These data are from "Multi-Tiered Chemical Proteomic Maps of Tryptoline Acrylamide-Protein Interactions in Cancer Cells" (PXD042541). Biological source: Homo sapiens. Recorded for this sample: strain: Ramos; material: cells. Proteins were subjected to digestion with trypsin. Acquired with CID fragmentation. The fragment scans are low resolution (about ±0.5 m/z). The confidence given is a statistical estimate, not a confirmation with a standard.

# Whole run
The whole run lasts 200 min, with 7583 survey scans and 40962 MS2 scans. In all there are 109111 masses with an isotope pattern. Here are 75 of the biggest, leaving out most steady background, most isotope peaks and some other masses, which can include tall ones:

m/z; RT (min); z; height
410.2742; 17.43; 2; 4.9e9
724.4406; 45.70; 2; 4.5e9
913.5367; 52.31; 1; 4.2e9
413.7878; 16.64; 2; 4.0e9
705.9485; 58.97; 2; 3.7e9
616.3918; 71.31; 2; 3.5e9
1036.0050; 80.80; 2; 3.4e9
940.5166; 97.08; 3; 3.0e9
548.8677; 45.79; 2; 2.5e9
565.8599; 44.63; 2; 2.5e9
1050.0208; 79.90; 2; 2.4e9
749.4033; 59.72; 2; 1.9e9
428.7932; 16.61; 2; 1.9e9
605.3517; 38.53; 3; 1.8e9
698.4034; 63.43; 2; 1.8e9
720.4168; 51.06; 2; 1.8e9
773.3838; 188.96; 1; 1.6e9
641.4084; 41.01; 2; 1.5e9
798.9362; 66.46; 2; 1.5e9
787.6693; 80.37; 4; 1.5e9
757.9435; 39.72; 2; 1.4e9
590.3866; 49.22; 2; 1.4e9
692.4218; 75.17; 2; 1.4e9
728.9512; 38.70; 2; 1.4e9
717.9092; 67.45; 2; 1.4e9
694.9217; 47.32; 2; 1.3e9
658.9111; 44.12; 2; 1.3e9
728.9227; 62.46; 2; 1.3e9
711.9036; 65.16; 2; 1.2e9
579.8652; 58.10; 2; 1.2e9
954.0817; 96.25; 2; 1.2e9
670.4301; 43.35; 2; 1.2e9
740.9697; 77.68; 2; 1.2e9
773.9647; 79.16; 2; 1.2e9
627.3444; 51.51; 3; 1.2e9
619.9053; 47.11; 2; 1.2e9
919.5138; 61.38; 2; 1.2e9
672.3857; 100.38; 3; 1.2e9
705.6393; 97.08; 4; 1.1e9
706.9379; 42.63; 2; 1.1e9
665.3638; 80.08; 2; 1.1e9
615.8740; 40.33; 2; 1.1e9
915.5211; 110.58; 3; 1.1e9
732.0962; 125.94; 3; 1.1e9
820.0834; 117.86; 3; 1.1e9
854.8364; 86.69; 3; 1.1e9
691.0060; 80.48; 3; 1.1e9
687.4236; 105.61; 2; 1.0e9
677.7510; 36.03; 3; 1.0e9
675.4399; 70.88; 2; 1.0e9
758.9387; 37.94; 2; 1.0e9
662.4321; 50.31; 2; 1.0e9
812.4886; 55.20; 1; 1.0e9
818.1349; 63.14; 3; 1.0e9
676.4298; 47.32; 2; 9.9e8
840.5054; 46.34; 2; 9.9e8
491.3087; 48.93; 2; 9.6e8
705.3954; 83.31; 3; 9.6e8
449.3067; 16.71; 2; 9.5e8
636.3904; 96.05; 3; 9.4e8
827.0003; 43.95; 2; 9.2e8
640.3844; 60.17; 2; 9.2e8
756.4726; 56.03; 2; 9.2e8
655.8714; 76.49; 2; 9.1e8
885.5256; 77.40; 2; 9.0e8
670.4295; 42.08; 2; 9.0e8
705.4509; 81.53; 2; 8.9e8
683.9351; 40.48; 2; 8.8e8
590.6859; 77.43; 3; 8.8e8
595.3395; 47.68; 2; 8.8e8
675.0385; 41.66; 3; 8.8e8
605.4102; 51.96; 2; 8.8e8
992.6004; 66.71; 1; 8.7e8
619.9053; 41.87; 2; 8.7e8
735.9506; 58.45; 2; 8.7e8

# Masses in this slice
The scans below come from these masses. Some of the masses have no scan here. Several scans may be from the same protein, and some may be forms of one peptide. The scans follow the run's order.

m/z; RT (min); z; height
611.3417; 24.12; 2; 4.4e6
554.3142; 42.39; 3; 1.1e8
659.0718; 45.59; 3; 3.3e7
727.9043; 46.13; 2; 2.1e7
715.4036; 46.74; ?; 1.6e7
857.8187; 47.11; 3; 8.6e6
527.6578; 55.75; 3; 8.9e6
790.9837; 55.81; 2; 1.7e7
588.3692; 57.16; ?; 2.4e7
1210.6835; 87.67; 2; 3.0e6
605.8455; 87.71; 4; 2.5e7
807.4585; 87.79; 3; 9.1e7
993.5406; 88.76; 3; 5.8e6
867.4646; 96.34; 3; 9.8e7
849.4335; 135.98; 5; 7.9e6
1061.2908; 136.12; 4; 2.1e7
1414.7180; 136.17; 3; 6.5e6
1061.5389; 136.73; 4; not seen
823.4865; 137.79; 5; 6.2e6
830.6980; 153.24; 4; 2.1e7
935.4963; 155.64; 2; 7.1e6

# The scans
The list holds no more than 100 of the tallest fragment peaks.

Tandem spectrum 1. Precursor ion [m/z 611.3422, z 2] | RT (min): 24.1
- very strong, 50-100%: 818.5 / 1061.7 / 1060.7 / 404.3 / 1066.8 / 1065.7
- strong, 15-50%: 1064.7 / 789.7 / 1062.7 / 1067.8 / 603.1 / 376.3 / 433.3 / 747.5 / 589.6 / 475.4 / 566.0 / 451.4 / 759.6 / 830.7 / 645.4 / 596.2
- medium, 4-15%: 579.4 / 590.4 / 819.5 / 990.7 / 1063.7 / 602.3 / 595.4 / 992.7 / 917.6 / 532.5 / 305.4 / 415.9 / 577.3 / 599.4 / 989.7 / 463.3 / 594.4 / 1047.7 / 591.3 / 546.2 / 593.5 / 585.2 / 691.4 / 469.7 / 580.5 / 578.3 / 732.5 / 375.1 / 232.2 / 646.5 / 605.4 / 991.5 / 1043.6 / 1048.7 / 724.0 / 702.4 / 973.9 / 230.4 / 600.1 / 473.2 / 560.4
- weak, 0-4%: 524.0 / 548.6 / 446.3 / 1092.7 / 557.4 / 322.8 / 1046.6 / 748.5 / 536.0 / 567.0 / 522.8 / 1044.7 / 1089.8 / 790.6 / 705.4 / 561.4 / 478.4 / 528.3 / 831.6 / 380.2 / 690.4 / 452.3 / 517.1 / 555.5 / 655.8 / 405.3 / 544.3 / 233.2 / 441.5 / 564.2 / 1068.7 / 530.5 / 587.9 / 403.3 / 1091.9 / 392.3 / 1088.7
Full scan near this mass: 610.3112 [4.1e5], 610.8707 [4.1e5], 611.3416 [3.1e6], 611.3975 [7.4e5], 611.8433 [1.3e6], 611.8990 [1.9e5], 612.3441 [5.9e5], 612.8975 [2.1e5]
ID: (+304.21)-VAGINAC(+57.02)GR
Posterior probability: 0.99
Alternative assignments: none
Identified fragments:
818.5,y8+
404.3,b1+
376.3,a1+
747.5,y7+
475.4,b2+
759.6,b5+
830.7,b6+
645.4,b4+
819.5,y8+ iso1
990.7,b7+
602.3,p-H2O++
532.5,b3+
577.3,y5+
463.3,y4+
1047.7,b8+
232.2,y2+
646.5,b4+ iso1
991.5,b7+ iso1
1048.7,b8+ iso1
446.3,y4-NH3+
748.5,y7+ iso1
831.6,b6+ iso1
690.4,y6+
405.3,b1+ iso1
392.3,y3+

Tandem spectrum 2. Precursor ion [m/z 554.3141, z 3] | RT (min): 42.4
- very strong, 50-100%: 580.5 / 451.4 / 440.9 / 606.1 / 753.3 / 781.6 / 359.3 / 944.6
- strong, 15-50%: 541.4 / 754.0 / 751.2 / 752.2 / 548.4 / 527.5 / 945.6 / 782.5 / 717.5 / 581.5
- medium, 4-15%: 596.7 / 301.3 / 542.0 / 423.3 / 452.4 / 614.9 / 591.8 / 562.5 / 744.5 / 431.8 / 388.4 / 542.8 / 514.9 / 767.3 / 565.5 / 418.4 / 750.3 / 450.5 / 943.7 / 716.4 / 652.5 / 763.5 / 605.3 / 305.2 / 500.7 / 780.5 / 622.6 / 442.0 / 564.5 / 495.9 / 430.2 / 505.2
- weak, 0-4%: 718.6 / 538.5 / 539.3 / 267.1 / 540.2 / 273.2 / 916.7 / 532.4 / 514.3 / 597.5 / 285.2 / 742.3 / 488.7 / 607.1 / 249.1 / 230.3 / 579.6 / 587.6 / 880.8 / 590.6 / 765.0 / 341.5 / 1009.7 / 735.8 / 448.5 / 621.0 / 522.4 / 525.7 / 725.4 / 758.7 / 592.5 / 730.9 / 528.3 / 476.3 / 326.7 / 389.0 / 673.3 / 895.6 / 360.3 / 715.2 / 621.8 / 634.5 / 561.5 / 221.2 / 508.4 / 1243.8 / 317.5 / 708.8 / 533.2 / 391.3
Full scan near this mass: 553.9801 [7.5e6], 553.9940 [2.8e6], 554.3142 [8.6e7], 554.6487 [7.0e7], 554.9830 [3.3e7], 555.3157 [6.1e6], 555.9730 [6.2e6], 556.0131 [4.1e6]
ID: (+304.21)-LFSEYHEK(+304.21)
Posterior probability: 0.99
Alternative assignments: none
Identified fragments:
580.5,y2+
451.4,y1+
440.9,y4++
606.1,b7++
781.6,b4+
359.3,y3++
944.6,b5+
541.4,b6++
548.4,p-H2O+++
945.6,b5+ iso1
782.5,b4+ iso1
717.5,y3+
581.5,y2+ iso1
452.4,y1+ iso1
562.5,y2-H2O+
431.8,y4-H2O++
565.5,b2+
418.4,b1+
652.5,b3+
763.5,b4-H2O+
622.6,y7++
718.6,y3+ iso1
1009.7,y5+
1243.8,y7+

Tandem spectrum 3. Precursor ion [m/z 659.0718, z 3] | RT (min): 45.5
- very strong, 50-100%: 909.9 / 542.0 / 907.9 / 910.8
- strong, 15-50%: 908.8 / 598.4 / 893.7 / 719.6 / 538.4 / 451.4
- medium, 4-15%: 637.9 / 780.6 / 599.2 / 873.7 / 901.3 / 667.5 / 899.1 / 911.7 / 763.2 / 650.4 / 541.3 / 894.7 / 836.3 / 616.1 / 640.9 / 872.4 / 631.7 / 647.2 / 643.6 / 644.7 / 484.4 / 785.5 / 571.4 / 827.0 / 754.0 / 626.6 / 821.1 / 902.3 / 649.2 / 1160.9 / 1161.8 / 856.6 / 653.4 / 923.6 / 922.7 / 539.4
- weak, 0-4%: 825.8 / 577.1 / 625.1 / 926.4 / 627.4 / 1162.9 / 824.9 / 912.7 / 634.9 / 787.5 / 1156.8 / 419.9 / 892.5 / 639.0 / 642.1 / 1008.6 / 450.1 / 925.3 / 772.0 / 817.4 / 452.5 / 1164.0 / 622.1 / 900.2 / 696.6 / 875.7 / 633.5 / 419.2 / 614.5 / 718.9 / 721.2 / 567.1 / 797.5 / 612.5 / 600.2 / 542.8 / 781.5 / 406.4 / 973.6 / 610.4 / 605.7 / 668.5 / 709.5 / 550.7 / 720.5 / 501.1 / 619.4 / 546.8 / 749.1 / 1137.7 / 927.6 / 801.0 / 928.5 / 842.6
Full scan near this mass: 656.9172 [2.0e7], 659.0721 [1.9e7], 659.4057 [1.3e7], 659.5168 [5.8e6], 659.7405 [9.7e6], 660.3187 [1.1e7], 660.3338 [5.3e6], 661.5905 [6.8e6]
ID: (+304.21)-TK(+304.21)EDILESK(+304.21)
Posterior probability: 0.99
Alternative assignments: none
Identified fragments:
542.0,b4++
598.4,b5++
893.7,y5+
719.6,b7++
538.4,y2+
451.4,y1+
780.6,y4+
667.5,y3+
763.2,b8++
650.4,y3-NH3+
894.7,y5+ iso1
539.4,y2+ iso1
1008.6,y6+
452.5,y1+ iso1
781.5,y4+ iso1
406.4,b1+
668.5,y3+ iso1
1137.7,y7+

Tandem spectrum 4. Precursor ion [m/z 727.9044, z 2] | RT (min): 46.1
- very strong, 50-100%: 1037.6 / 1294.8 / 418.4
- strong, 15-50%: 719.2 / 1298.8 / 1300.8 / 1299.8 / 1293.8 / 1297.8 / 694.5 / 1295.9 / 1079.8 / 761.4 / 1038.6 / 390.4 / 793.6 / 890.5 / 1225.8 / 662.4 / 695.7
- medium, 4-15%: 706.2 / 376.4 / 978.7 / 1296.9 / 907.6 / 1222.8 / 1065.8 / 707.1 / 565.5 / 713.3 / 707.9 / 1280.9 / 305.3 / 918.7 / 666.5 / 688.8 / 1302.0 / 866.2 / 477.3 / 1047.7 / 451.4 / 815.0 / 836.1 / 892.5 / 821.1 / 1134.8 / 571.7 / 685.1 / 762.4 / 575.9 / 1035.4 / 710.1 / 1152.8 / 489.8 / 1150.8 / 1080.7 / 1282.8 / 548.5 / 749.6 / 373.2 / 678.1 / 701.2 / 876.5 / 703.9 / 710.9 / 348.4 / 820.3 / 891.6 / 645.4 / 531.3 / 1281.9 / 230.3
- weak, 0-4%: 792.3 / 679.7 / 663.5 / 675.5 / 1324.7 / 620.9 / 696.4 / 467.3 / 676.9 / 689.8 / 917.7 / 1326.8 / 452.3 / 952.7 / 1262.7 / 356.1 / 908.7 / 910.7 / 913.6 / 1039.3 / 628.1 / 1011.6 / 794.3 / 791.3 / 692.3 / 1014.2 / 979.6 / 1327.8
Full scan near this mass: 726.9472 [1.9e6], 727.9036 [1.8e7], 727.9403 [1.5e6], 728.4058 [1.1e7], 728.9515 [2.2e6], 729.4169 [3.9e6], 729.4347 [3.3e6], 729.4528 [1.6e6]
ID: (+304.21)-IFEVNASSQR
Posterior probability: 0.99
Alternative assignments: none
Identified fragments:
1037.6,y9+
418.4,b1+
719.2,p-H2O++
694.5,b3+
761.4,y7+
1038.6,y9+ iso1
390.4,a1+
793.6,b4+
890.5,y8+
662.4,y6+
978.7,b6+
907.6,b5+
565.5,b2+
1280.9,b9+
666.5,a3+
477.3,y4+
1047.7,b7-H2O+
762.4,y7+ iso1
1152.8,b8+
891.6,y8+ iso1
645.4,y6-NH3+
531.3,y5-NH3+
1281.9,b9+ iso1
663.5,y6+ iso1
1262.7,b9-H2O+
908.7,b5+ iso1
979.6,b6+ iso1

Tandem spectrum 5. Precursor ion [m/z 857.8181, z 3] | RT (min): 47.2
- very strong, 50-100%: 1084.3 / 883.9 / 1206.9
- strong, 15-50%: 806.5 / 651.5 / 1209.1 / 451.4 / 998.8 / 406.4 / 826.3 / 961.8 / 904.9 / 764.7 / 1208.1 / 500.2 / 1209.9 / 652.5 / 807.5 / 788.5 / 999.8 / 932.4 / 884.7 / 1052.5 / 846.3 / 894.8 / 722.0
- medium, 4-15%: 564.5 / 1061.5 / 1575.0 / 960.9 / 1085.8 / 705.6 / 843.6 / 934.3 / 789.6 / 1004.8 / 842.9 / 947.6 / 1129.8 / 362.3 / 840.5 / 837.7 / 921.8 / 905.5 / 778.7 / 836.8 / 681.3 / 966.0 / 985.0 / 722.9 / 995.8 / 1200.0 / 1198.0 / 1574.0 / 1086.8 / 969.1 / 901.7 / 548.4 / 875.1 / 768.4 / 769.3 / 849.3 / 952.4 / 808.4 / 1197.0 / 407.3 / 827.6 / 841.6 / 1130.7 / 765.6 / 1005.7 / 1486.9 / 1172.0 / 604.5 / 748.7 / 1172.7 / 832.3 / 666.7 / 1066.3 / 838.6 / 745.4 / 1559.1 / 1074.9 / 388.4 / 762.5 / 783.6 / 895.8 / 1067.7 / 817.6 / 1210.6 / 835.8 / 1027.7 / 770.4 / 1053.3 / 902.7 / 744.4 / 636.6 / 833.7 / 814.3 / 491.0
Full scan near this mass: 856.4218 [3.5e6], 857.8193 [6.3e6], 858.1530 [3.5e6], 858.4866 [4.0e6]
ID: (+304.21)-TPTTTPPETQQSPHLSLK(+304.21)
Posterior probability: 0.99
Alternative assignments: none
Identified fragments:
883.9,y13++
806.5,b5+
651.5,y3+
451.4,y1+
998.8,y6+
406.4,b1+
904.9,b14++
764.7,y4+
652.5,y3+ iso1
807.5,b5+ iso1
788.5,b5-H2O+
999.8,y6+ iso1
884.7,y5-NH3+
722.0,y10++
564.5,y2+
1061.5,b17++
1085.8,y7+
705.6,b4+
934.3,y14++
789.6,b5-H2O+ iso1
1004.8,b16++
1129.8,b8+
985.0,y15++
995.8,b16-H2O++
1574.0,b12+
1086.8,y7+ iso1
901.7,y5+
407.3,b1+ iso1
1130.7,b8+ iso1
765.6,y4+ iso1
1486.9,b11+
604.5,b3+
1067.7,y7-H2O+
902.7,y5+ iso1

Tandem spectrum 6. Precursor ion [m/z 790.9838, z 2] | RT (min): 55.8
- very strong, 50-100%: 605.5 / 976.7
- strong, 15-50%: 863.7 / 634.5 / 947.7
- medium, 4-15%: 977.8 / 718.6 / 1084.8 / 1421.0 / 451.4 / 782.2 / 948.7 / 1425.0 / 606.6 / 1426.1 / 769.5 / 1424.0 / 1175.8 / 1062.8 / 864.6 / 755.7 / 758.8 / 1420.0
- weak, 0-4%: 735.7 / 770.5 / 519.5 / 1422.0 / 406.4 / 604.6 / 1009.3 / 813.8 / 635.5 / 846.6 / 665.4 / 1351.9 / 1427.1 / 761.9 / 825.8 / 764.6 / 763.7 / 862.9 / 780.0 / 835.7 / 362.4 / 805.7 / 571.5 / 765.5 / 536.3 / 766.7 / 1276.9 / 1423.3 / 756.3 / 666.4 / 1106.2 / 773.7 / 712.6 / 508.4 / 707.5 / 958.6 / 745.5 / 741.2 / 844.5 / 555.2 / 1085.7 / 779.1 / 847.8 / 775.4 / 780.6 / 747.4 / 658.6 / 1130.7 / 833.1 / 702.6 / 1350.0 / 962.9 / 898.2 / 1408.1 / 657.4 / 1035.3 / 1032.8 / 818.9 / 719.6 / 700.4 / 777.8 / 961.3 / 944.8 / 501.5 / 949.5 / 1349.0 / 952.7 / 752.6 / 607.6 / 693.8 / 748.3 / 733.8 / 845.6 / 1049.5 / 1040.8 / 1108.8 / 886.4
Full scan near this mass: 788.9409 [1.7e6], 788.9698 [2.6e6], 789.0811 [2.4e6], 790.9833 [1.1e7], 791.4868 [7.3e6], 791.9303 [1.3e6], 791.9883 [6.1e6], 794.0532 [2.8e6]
ID: (+304.21)-TLDTGAIPGK(+304.21)
Posterior probability: 0.99
Alternative assignments: none
Identified fragments:
605.5,y3+
976.7,b7+
863.7,b6+
634.5,b3+
947.7,y7+
977.8,b7+ iso1
718.6,y4+
451.4,y1+
782.2,p-H2O++
948.7,y7+ iso1
1175.8,y9+
1062.8,y8+
864.6,b6+ iso1
735.7,b4+
519.5,b2+
406.4,b1+
635.5,b3+ iso1
764.6,a5+
719.6,y4+ iso1

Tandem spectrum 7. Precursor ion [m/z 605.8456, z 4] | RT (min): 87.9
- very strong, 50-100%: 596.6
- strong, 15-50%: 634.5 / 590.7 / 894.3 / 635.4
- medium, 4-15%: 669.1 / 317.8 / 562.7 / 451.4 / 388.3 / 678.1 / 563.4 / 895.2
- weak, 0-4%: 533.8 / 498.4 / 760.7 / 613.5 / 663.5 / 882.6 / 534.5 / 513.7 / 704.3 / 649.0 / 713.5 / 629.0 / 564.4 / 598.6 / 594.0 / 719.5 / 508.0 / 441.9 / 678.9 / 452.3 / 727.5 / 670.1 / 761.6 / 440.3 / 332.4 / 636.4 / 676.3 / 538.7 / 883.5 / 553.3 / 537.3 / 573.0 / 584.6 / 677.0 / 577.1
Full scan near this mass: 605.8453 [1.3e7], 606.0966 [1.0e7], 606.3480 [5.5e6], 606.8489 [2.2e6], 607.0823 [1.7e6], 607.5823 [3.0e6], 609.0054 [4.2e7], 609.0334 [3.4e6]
ID: (+304.21)-DLWYLETEK(+304.21)PPPPAR
Posterior probability: 0.99
Alternative assignments: none
Identified fragments:
634.5,y6+
894.3,b9++
635.4,y6+ iso1
669.1,b8-H2O++
317.8,y6++
678.1,b8++
613.5,b7++
882.6,b4+
649.0,y9++
713.5,y10++
883.5,b4+ iso1

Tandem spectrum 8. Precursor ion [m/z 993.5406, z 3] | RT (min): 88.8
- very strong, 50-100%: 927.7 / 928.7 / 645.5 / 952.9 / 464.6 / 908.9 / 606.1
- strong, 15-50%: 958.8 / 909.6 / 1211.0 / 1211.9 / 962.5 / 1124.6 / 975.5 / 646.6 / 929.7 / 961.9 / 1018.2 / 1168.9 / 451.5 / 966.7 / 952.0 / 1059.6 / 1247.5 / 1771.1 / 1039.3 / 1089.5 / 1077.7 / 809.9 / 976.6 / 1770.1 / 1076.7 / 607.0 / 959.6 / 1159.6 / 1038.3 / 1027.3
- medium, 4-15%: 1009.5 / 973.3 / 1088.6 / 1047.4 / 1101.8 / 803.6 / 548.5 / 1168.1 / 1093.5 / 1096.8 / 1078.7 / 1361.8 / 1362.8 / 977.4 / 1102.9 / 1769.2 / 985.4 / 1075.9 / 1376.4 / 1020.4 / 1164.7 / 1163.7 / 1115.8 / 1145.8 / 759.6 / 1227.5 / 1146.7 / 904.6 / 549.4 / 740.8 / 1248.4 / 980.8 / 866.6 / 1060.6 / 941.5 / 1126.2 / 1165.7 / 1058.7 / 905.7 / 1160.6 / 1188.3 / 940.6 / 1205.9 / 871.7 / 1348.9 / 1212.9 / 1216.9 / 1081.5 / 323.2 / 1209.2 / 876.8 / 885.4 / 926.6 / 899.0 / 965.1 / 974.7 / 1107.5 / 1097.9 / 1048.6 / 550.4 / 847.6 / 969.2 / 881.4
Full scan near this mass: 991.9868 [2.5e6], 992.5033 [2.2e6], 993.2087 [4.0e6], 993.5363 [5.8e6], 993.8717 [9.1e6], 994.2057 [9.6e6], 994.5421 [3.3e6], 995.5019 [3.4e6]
ID: YDIPATAATATSPTPNPVPSVPANPPK(+304.21)
Posterior probability: 0.99
Alternative assignments: none
Identified fragments:
927.7,y6+
928.7,y6+ iso1
645.5,y3+
464.6,y6++
908.9,y15++
606.1,y9++
909.6,y6-H2O+
975.5,b10+
646.6,y3+ iso1
451.5,y1+
809.9,y13++
976.6,b10+ iso1
1076.7,b11+
1038.3,y18++
1101.8,b23-H2O++
548.5,y2+
1096.8,y8-NH3+
1361.8,b14+
1362.8,b14+ iso1
1163.7,b12+
759.6,y4+
904.6,b9+
1097.9,y8-NH3+ iso1
1048.6,a11+

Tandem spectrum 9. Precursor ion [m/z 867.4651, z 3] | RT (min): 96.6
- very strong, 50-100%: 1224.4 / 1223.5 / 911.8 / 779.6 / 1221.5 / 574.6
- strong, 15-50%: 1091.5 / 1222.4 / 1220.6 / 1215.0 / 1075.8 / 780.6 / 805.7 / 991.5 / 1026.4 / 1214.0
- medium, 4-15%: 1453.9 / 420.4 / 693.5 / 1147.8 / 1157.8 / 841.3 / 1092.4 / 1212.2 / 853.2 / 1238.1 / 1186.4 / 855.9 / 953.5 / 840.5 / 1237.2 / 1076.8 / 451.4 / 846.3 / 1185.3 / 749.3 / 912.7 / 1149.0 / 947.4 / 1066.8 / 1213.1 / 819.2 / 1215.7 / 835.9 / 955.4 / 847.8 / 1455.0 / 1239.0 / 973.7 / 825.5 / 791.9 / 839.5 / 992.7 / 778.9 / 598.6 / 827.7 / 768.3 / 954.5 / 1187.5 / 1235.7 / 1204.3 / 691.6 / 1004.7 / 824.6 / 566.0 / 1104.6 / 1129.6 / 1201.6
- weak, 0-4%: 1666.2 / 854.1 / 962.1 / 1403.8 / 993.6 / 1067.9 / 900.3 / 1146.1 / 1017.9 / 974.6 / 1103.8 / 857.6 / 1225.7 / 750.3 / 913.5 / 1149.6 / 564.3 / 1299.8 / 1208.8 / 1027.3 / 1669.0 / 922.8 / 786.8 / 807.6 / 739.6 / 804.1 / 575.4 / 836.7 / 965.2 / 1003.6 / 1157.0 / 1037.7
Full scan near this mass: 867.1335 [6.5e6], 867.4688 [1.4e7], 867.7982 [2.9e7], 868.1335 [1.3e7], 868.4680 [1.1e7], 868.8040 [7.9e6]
ID: unknown

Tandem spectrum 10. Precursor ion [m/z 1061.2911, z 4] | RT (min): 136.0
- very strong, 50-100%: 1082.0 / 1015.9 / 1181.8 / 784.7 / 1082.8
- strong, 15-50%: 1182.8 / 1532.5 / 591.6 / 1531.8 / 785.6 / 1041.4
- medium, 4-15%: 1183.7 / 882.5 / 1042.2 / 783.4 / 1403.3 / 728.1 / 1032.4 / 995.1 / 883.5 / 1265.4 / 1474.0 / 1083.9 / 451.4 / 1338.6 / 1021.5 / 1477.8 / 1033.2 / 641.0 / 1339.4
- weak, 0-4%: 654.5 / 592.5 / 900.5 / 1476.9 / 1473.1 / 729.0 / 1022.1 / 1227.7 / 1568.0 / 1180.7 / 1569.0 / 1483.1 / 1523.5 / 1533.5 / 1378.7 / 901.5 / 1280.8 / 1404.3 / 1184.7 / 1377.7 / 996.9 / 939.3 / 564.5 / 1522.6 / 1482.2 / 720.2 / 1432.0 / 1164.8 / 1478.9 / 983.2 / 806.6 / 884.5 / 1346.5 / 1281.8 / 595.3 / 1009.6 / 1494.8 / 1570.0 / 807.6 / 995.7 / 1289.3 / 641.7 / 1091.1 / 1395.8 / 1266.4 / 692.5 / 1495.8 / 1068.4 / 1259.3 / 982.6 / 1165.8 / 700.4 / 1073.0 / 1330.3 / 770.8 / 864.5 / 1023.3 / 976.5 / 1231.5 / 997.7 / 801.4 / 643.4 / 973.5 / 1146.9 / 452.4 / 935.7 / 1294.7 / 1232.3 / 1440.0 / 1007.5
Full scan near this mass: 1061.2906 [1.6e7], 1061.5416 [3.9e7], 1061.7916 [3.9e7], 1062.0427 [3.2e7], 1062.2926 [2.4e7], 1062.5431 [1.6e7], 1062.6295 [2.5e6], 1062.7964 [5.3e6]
ID: (+304.21)-GTNVMVTHYFLPPDDAVPSDDDLGTVPDYNQLK(+304.21)
Posterior probability: 0.99
Alternative assignments: none
Identified fragments:
1082.0,b17++
1181.8,y7+
784.7,b11++
1182.8,y7+ iso1
591.6,y7++
1041.4,y16++
728.1,b10++
1032.4,b16++ or y16-H2O++
451.4,y1+
641.0,y8++
654.5,b9++
1568.0,b11+
1569.0,b11+ iso1
564.5,y2+
806.6,y4+
452.4,y1+ iso1

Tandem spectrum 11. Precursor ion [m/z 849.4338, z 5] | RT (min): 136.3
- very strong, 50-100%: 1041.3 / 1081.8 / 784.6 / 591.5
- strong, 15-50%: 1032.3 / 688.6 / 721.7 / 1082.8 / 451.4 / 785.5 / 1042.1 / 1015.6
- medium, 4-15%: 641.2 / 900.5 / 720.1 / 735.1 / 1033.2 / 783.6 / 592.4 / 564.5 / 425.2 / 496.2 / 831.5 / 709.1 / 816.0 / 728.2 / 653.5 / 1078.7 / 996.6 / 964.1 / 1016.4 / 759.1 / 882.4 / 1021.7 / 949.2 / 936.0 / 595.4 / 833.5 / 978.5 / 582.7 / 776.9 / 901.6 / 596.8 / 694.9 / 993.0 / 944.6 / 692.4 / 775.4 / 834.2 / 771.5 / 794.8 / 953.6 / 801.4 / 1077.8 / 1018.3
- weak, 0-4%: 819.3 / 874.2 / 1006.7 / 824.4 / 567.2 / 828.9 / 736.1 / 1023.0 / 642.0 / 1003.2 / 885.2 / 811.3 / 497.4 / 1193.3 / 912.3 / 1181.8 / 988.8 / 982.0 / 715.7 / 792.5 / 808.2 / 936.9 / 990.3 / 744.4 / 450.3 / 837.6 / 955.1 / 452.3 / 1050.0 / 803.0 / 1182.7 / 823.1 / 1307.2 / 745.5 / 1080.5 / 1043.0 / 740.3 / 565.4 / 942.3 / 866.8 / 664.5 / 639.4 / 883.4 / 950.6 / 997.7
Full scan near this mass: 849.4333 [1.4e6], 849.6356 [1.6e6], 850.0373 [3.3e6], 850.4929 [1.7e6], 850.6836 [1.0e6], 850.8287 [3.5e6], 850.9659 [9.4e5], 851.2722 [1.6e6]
ID: (+304.21)-GTNVMVTHYFLPPDDAVPSDDDLGTVPDYN(+0.98)QLK(+304.21)
Posterior probability: 0.40
Alternative assignments: (+304.21)-GTNVMVTHYFLPPDDAVPSDDDLGTVPDYNQLK(+304.21) at M+1 0.30; (+304.21)-GTN(+0.98)VMVTHYFLPPDDAVPSDDDLGTVPDYNQLK(+304.21) 0.20
Identified fragments for the first candidate:
1041.3,y16++
1081.8,b17++
784.6,b11++
1032.3,b16++
451.4,y1+
641.2,y8++
564.5,y2+
692.4,y3+
452.3,y1+ iso1
565.4,y2+ iso1

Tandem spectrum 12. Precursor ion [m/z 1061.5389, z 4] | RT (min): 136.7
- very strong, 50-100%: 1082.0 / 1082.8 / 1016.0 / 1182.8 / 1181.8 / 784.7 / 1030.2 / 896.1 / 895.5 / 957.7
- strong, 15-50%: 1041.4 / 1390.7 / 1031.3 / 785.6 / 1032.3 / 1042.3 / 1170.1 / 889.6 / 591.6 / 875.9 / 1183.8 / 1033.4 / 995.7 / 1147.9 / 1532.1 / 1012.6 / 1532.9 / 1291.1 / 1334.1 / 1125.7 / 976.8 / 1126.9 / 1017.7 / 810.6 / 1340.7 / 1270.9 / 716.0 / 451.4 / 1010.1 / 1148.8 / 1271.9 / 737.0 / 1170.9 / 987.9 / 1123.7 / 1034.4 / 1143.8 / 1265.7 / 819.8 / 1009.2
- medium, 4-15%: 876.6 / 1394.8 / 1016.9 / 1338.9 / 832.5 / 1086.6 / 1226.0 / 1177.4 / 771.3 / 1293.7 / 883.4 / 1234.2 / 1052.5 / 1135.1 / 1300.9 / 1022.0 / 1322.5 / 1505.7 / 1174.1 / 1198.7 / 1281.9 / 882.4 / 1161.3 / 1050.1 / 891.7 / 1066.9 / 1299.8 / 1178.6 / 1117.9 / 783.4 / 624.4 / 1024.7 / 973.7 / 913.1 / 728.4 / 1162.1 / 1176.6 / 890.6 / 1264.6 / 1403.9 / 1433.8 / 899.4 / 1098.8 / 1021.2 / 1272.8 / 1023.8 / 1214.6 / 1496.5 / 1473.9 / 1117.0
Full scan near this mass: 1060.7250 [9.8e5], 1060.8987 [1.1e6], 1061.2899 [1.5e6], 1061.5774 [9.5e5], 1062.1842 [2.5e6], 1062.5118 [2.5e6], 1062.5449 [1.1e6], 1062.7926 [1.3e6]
ID: unassigned

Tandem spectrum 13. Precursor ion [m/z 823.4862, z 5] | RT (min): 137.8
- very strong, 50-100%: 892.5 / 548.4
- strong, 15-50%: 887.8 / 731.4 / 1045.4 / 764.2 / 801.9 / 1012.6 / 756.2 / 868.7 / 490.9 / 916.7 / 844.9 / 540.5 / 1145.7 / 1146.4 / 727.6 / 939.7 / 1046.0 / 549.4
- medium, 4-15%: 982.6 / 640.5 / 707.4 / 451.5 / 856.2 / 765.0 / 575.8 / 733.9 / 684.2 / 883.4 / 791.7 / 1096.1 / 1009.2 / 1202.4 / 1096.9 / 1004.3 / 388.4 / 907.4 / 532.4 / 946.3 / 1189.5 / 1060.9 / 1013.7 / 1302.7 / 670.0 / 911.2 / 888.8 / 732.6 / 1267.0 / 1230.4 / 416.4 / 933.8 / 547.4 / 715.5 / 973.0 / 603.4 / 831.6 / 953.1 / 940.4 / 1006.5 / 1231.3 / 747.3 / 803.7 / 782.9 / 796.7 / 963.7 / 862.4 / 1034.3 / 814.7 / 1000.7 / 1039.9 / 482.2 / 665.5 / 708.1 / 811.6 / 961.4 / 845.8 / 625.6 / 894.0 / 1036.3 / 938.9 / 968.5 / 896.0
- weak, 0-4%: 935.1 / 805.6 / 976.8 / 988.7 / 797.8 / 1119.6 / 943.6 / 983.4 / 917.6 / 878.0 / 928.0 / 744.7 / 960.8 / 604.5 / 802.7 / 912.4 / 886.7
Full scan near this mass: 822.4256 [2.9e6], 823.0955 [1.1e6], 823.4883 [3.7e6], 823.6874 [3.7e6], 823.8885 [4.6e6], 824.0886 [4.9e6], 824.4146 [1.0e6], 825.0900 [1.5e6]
ID: (+304.21)-K(+304.21)SNVVIQEEELELAVLEAGSSEAVK(+304.21)PK(+304.21)
Posterior probability: 0.98
Alternative assignments: none
Identified fragments:
548.4,y2+
756.2,y9++
490.9,y3++
540.5,y4++
1145.7,b15++
727.6,y8++
939.7,b11++
549.4,y2+ iso1
640.5,y6++
451.5,y1+
856.2,y11++
575.8,y5++
684.2,y7++
883.4,b10++
791.7,y10++
1096.1,b14++
1202.4,b16++
1004.3,b12++

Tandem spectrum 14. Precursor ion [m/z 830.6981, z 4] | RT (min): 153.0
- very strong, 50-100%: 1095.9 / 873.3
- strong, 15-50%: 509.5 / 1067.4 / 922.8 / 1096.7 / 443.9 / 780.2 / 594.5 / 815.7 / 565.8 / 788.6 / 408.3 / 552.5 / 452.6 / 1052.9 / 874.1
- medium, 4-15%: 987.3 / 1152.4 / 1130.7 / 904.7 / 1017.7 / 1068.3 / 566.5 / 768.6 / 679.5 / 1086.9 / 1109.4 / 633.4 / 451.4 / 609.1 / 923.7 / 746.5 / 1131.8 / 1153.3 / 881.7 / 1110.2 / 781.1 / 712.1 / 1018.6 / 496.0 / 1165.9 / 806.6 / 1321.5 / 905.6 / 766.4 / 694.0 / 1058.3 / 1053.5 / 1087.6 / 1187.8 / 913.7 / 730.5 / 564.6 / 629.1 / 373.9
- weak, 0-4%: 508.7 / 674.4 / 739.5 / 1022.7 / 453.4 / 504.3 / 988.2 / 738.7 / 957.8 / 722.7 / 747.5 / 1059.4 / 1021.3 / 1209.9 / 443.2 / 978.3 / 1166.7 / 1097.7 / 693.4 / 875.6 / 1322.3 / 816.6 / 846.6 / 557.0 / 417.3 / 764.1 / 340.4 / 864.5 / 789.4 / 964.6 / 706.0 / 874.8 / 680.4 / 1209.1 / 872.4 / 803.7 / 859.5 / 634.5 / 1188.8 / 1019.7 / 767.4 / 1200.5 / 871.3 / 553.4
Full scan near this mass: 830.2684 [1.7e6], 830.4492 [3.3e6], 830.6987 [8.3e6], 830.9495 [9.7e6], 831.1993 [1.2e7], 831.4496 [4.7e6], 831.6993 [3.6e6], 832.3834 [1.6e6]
ID: (+304.21)-AQELSALLGC(+57.02)EVDADQVILSHSPMK(+304.21)
Posterior probability: 0.99
Alternative assignments: none
Identified fragments:
1095.9,y17++
873.3,y13++
509.5,b7++
1067.4,y16++
922.8,y14++
594.5,b9++
815.7,y12++
788.6,b12++
552.5,y7++
1052.9,b17++
987.3,y15++
1152.4,y18++
1130.7,b8+
904.7,b6+
1017.7,b7+
768.6,y18+++
679.5,y3+
1109.4,b18++
633.4,b3+
451.4,y1+
609.1,y8++
746.5,b4+
1131.8,b8+ iso1
1018.6,b7+ iso1
905.6,b6+ iso1
766.4,y4+
1187.8,b9+
504.3,b2+
747.5,b4+ iso1
680.4,y3+ iso1
634.5,b3+ iso1
1188.8,b9+ iso1
767.4,y4+ iso1

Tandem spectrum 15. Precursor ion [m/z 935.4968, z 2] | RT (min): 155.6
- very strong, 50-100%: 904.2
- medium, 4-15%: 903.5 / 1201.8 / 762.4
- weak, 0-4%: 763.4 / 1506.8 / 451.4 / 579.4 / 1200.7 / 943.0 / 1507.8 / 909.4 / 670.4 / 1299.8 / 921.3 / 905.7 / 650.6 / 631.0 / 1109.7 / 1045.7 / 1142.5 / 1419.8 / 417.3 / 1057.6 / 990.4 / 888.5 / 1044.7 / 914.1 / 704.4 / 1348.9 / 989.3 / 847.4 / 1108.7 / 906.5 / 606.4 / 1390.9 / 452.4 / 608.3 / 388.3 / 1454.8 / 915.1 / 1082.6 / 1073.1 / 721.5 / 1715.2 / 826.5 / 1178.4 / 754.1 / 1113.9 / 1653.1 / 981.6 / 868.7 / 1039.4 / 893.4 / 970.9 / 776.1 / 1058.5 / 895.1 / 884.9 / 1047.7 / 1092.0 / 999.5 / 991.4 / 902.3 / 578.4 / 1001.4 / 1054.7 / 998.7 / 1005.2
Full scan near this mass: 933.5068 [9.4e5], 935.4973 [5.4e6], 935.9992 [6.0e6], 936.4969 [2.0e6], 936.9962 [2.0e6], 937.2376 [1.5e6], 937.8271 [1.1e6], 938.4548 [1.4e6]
ID: (+304.21)-M(+15.99)AFPLLDMVDLER
Posterior probability: 0.90
Alternative assignments: none
Identified fragments:
762.4,y6+
1200.7,y10+
670.4,b3+

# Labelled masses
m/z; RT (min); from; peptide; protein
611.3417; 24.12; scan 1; (+304.21)-VAGINAC(+57.02)GR; HCFC1
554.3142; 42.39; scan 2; (+304.21)-LFSEYHEK(+304.21); HDHD5
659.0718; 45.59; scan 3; (+304.21)-TK(+304.21)EDILESK(+304.21); SGO1
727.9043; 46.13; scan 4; (+304.21)-IFEVNASSQR; ATAD5
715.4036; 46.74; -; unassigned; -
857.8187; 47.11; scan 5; (+304.21)-TPTTTPPETQQSPHLSLK(+304.21); SGO1
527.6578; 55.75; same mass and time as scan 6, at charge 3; (+304.21)-TLDTGAIPGK(+304.21); ATAD5
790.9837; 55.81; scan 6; (+304.21)-TLDTGAIPGK(+304.21); ATAD5
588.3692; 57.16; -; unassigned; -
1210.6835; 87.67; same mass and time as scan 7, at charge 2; (+304.21)-DLWYLETEK(+304.21)PPPPAR; HCFC1
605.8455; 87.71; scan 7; (+304.21)-DLWYLETEK(+304.21)PPPPAR; HCFC1
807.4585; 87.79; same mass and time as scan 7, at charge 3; (+304.21)-DLWYLETEK(+304.21)PPPPAR; HCFC1
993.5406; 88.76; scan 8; YDIPATAATATSPTPNPVPSVPANPPK(+304.21); HCFC1
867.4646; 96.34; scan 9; unassigned; -
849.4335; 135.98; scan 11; (+304.21)-GTNVMVTHYFLPPDDAVPSDDDLGTVPDYN(+0.98)QLK(+304.21) (modification uncertain); HCFC1
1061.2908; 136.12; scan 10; (+304.21)-GTNVMVTHYFLPPDDAVPSDDDLGTVPDYNQLK(+304.21); HCFC1
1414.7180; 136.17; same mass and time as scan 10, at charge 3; (+304.21)-GTNVMVTHYFLPPDDAVPSDDDLGTVPDYNQLK(+304.21); HCFC1
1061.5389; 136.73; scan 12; unassigned; -
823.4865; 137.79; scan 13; (+304.21)-K(+304.21)SNVVIQEEELELAVLEAGSSEAVK(+304.21)PK(+304.21); ATAD5
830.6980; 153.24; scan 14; (+304.21)-AQELSALLGC(+57.02)EVDADQVILSHSPMK(+304.21); HDHD5
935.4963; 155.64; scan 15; (+304.21)-M(+15.99)AFPLLDMVDLER; HDHD5

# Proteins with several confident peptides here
- Scans 1, 7, 8, 10 and 11: 4 peptides of Host cell factor 1 (HCFC1, P51610). These scans cover residues 355-369, 400-426, 1820-1852 and 1866-1874 of its 2035 residues.
- Scans 2, 14 and 15: 3 peptides of Haloacid dehalogenase-like hydrolase domain-containing 5 (HDHD5, Q9BXW7). These scans cover residues 100-132 and 162-174 of its 423 residues.
- Scans 3 and 5: 2 peptides of Shugoshin 1 (SGO1, Q5FBB7). These scans cover residues 268-276 and 425-442 of its 561 residues.
- Scans 4, 6 and 13: 3 peptides of ATPase family AAA domain-containing protein 5 (ATAD5, Q96QE3). These scans cover residues 368-394, 485-494 and 1153-1162 of its 1844 residues.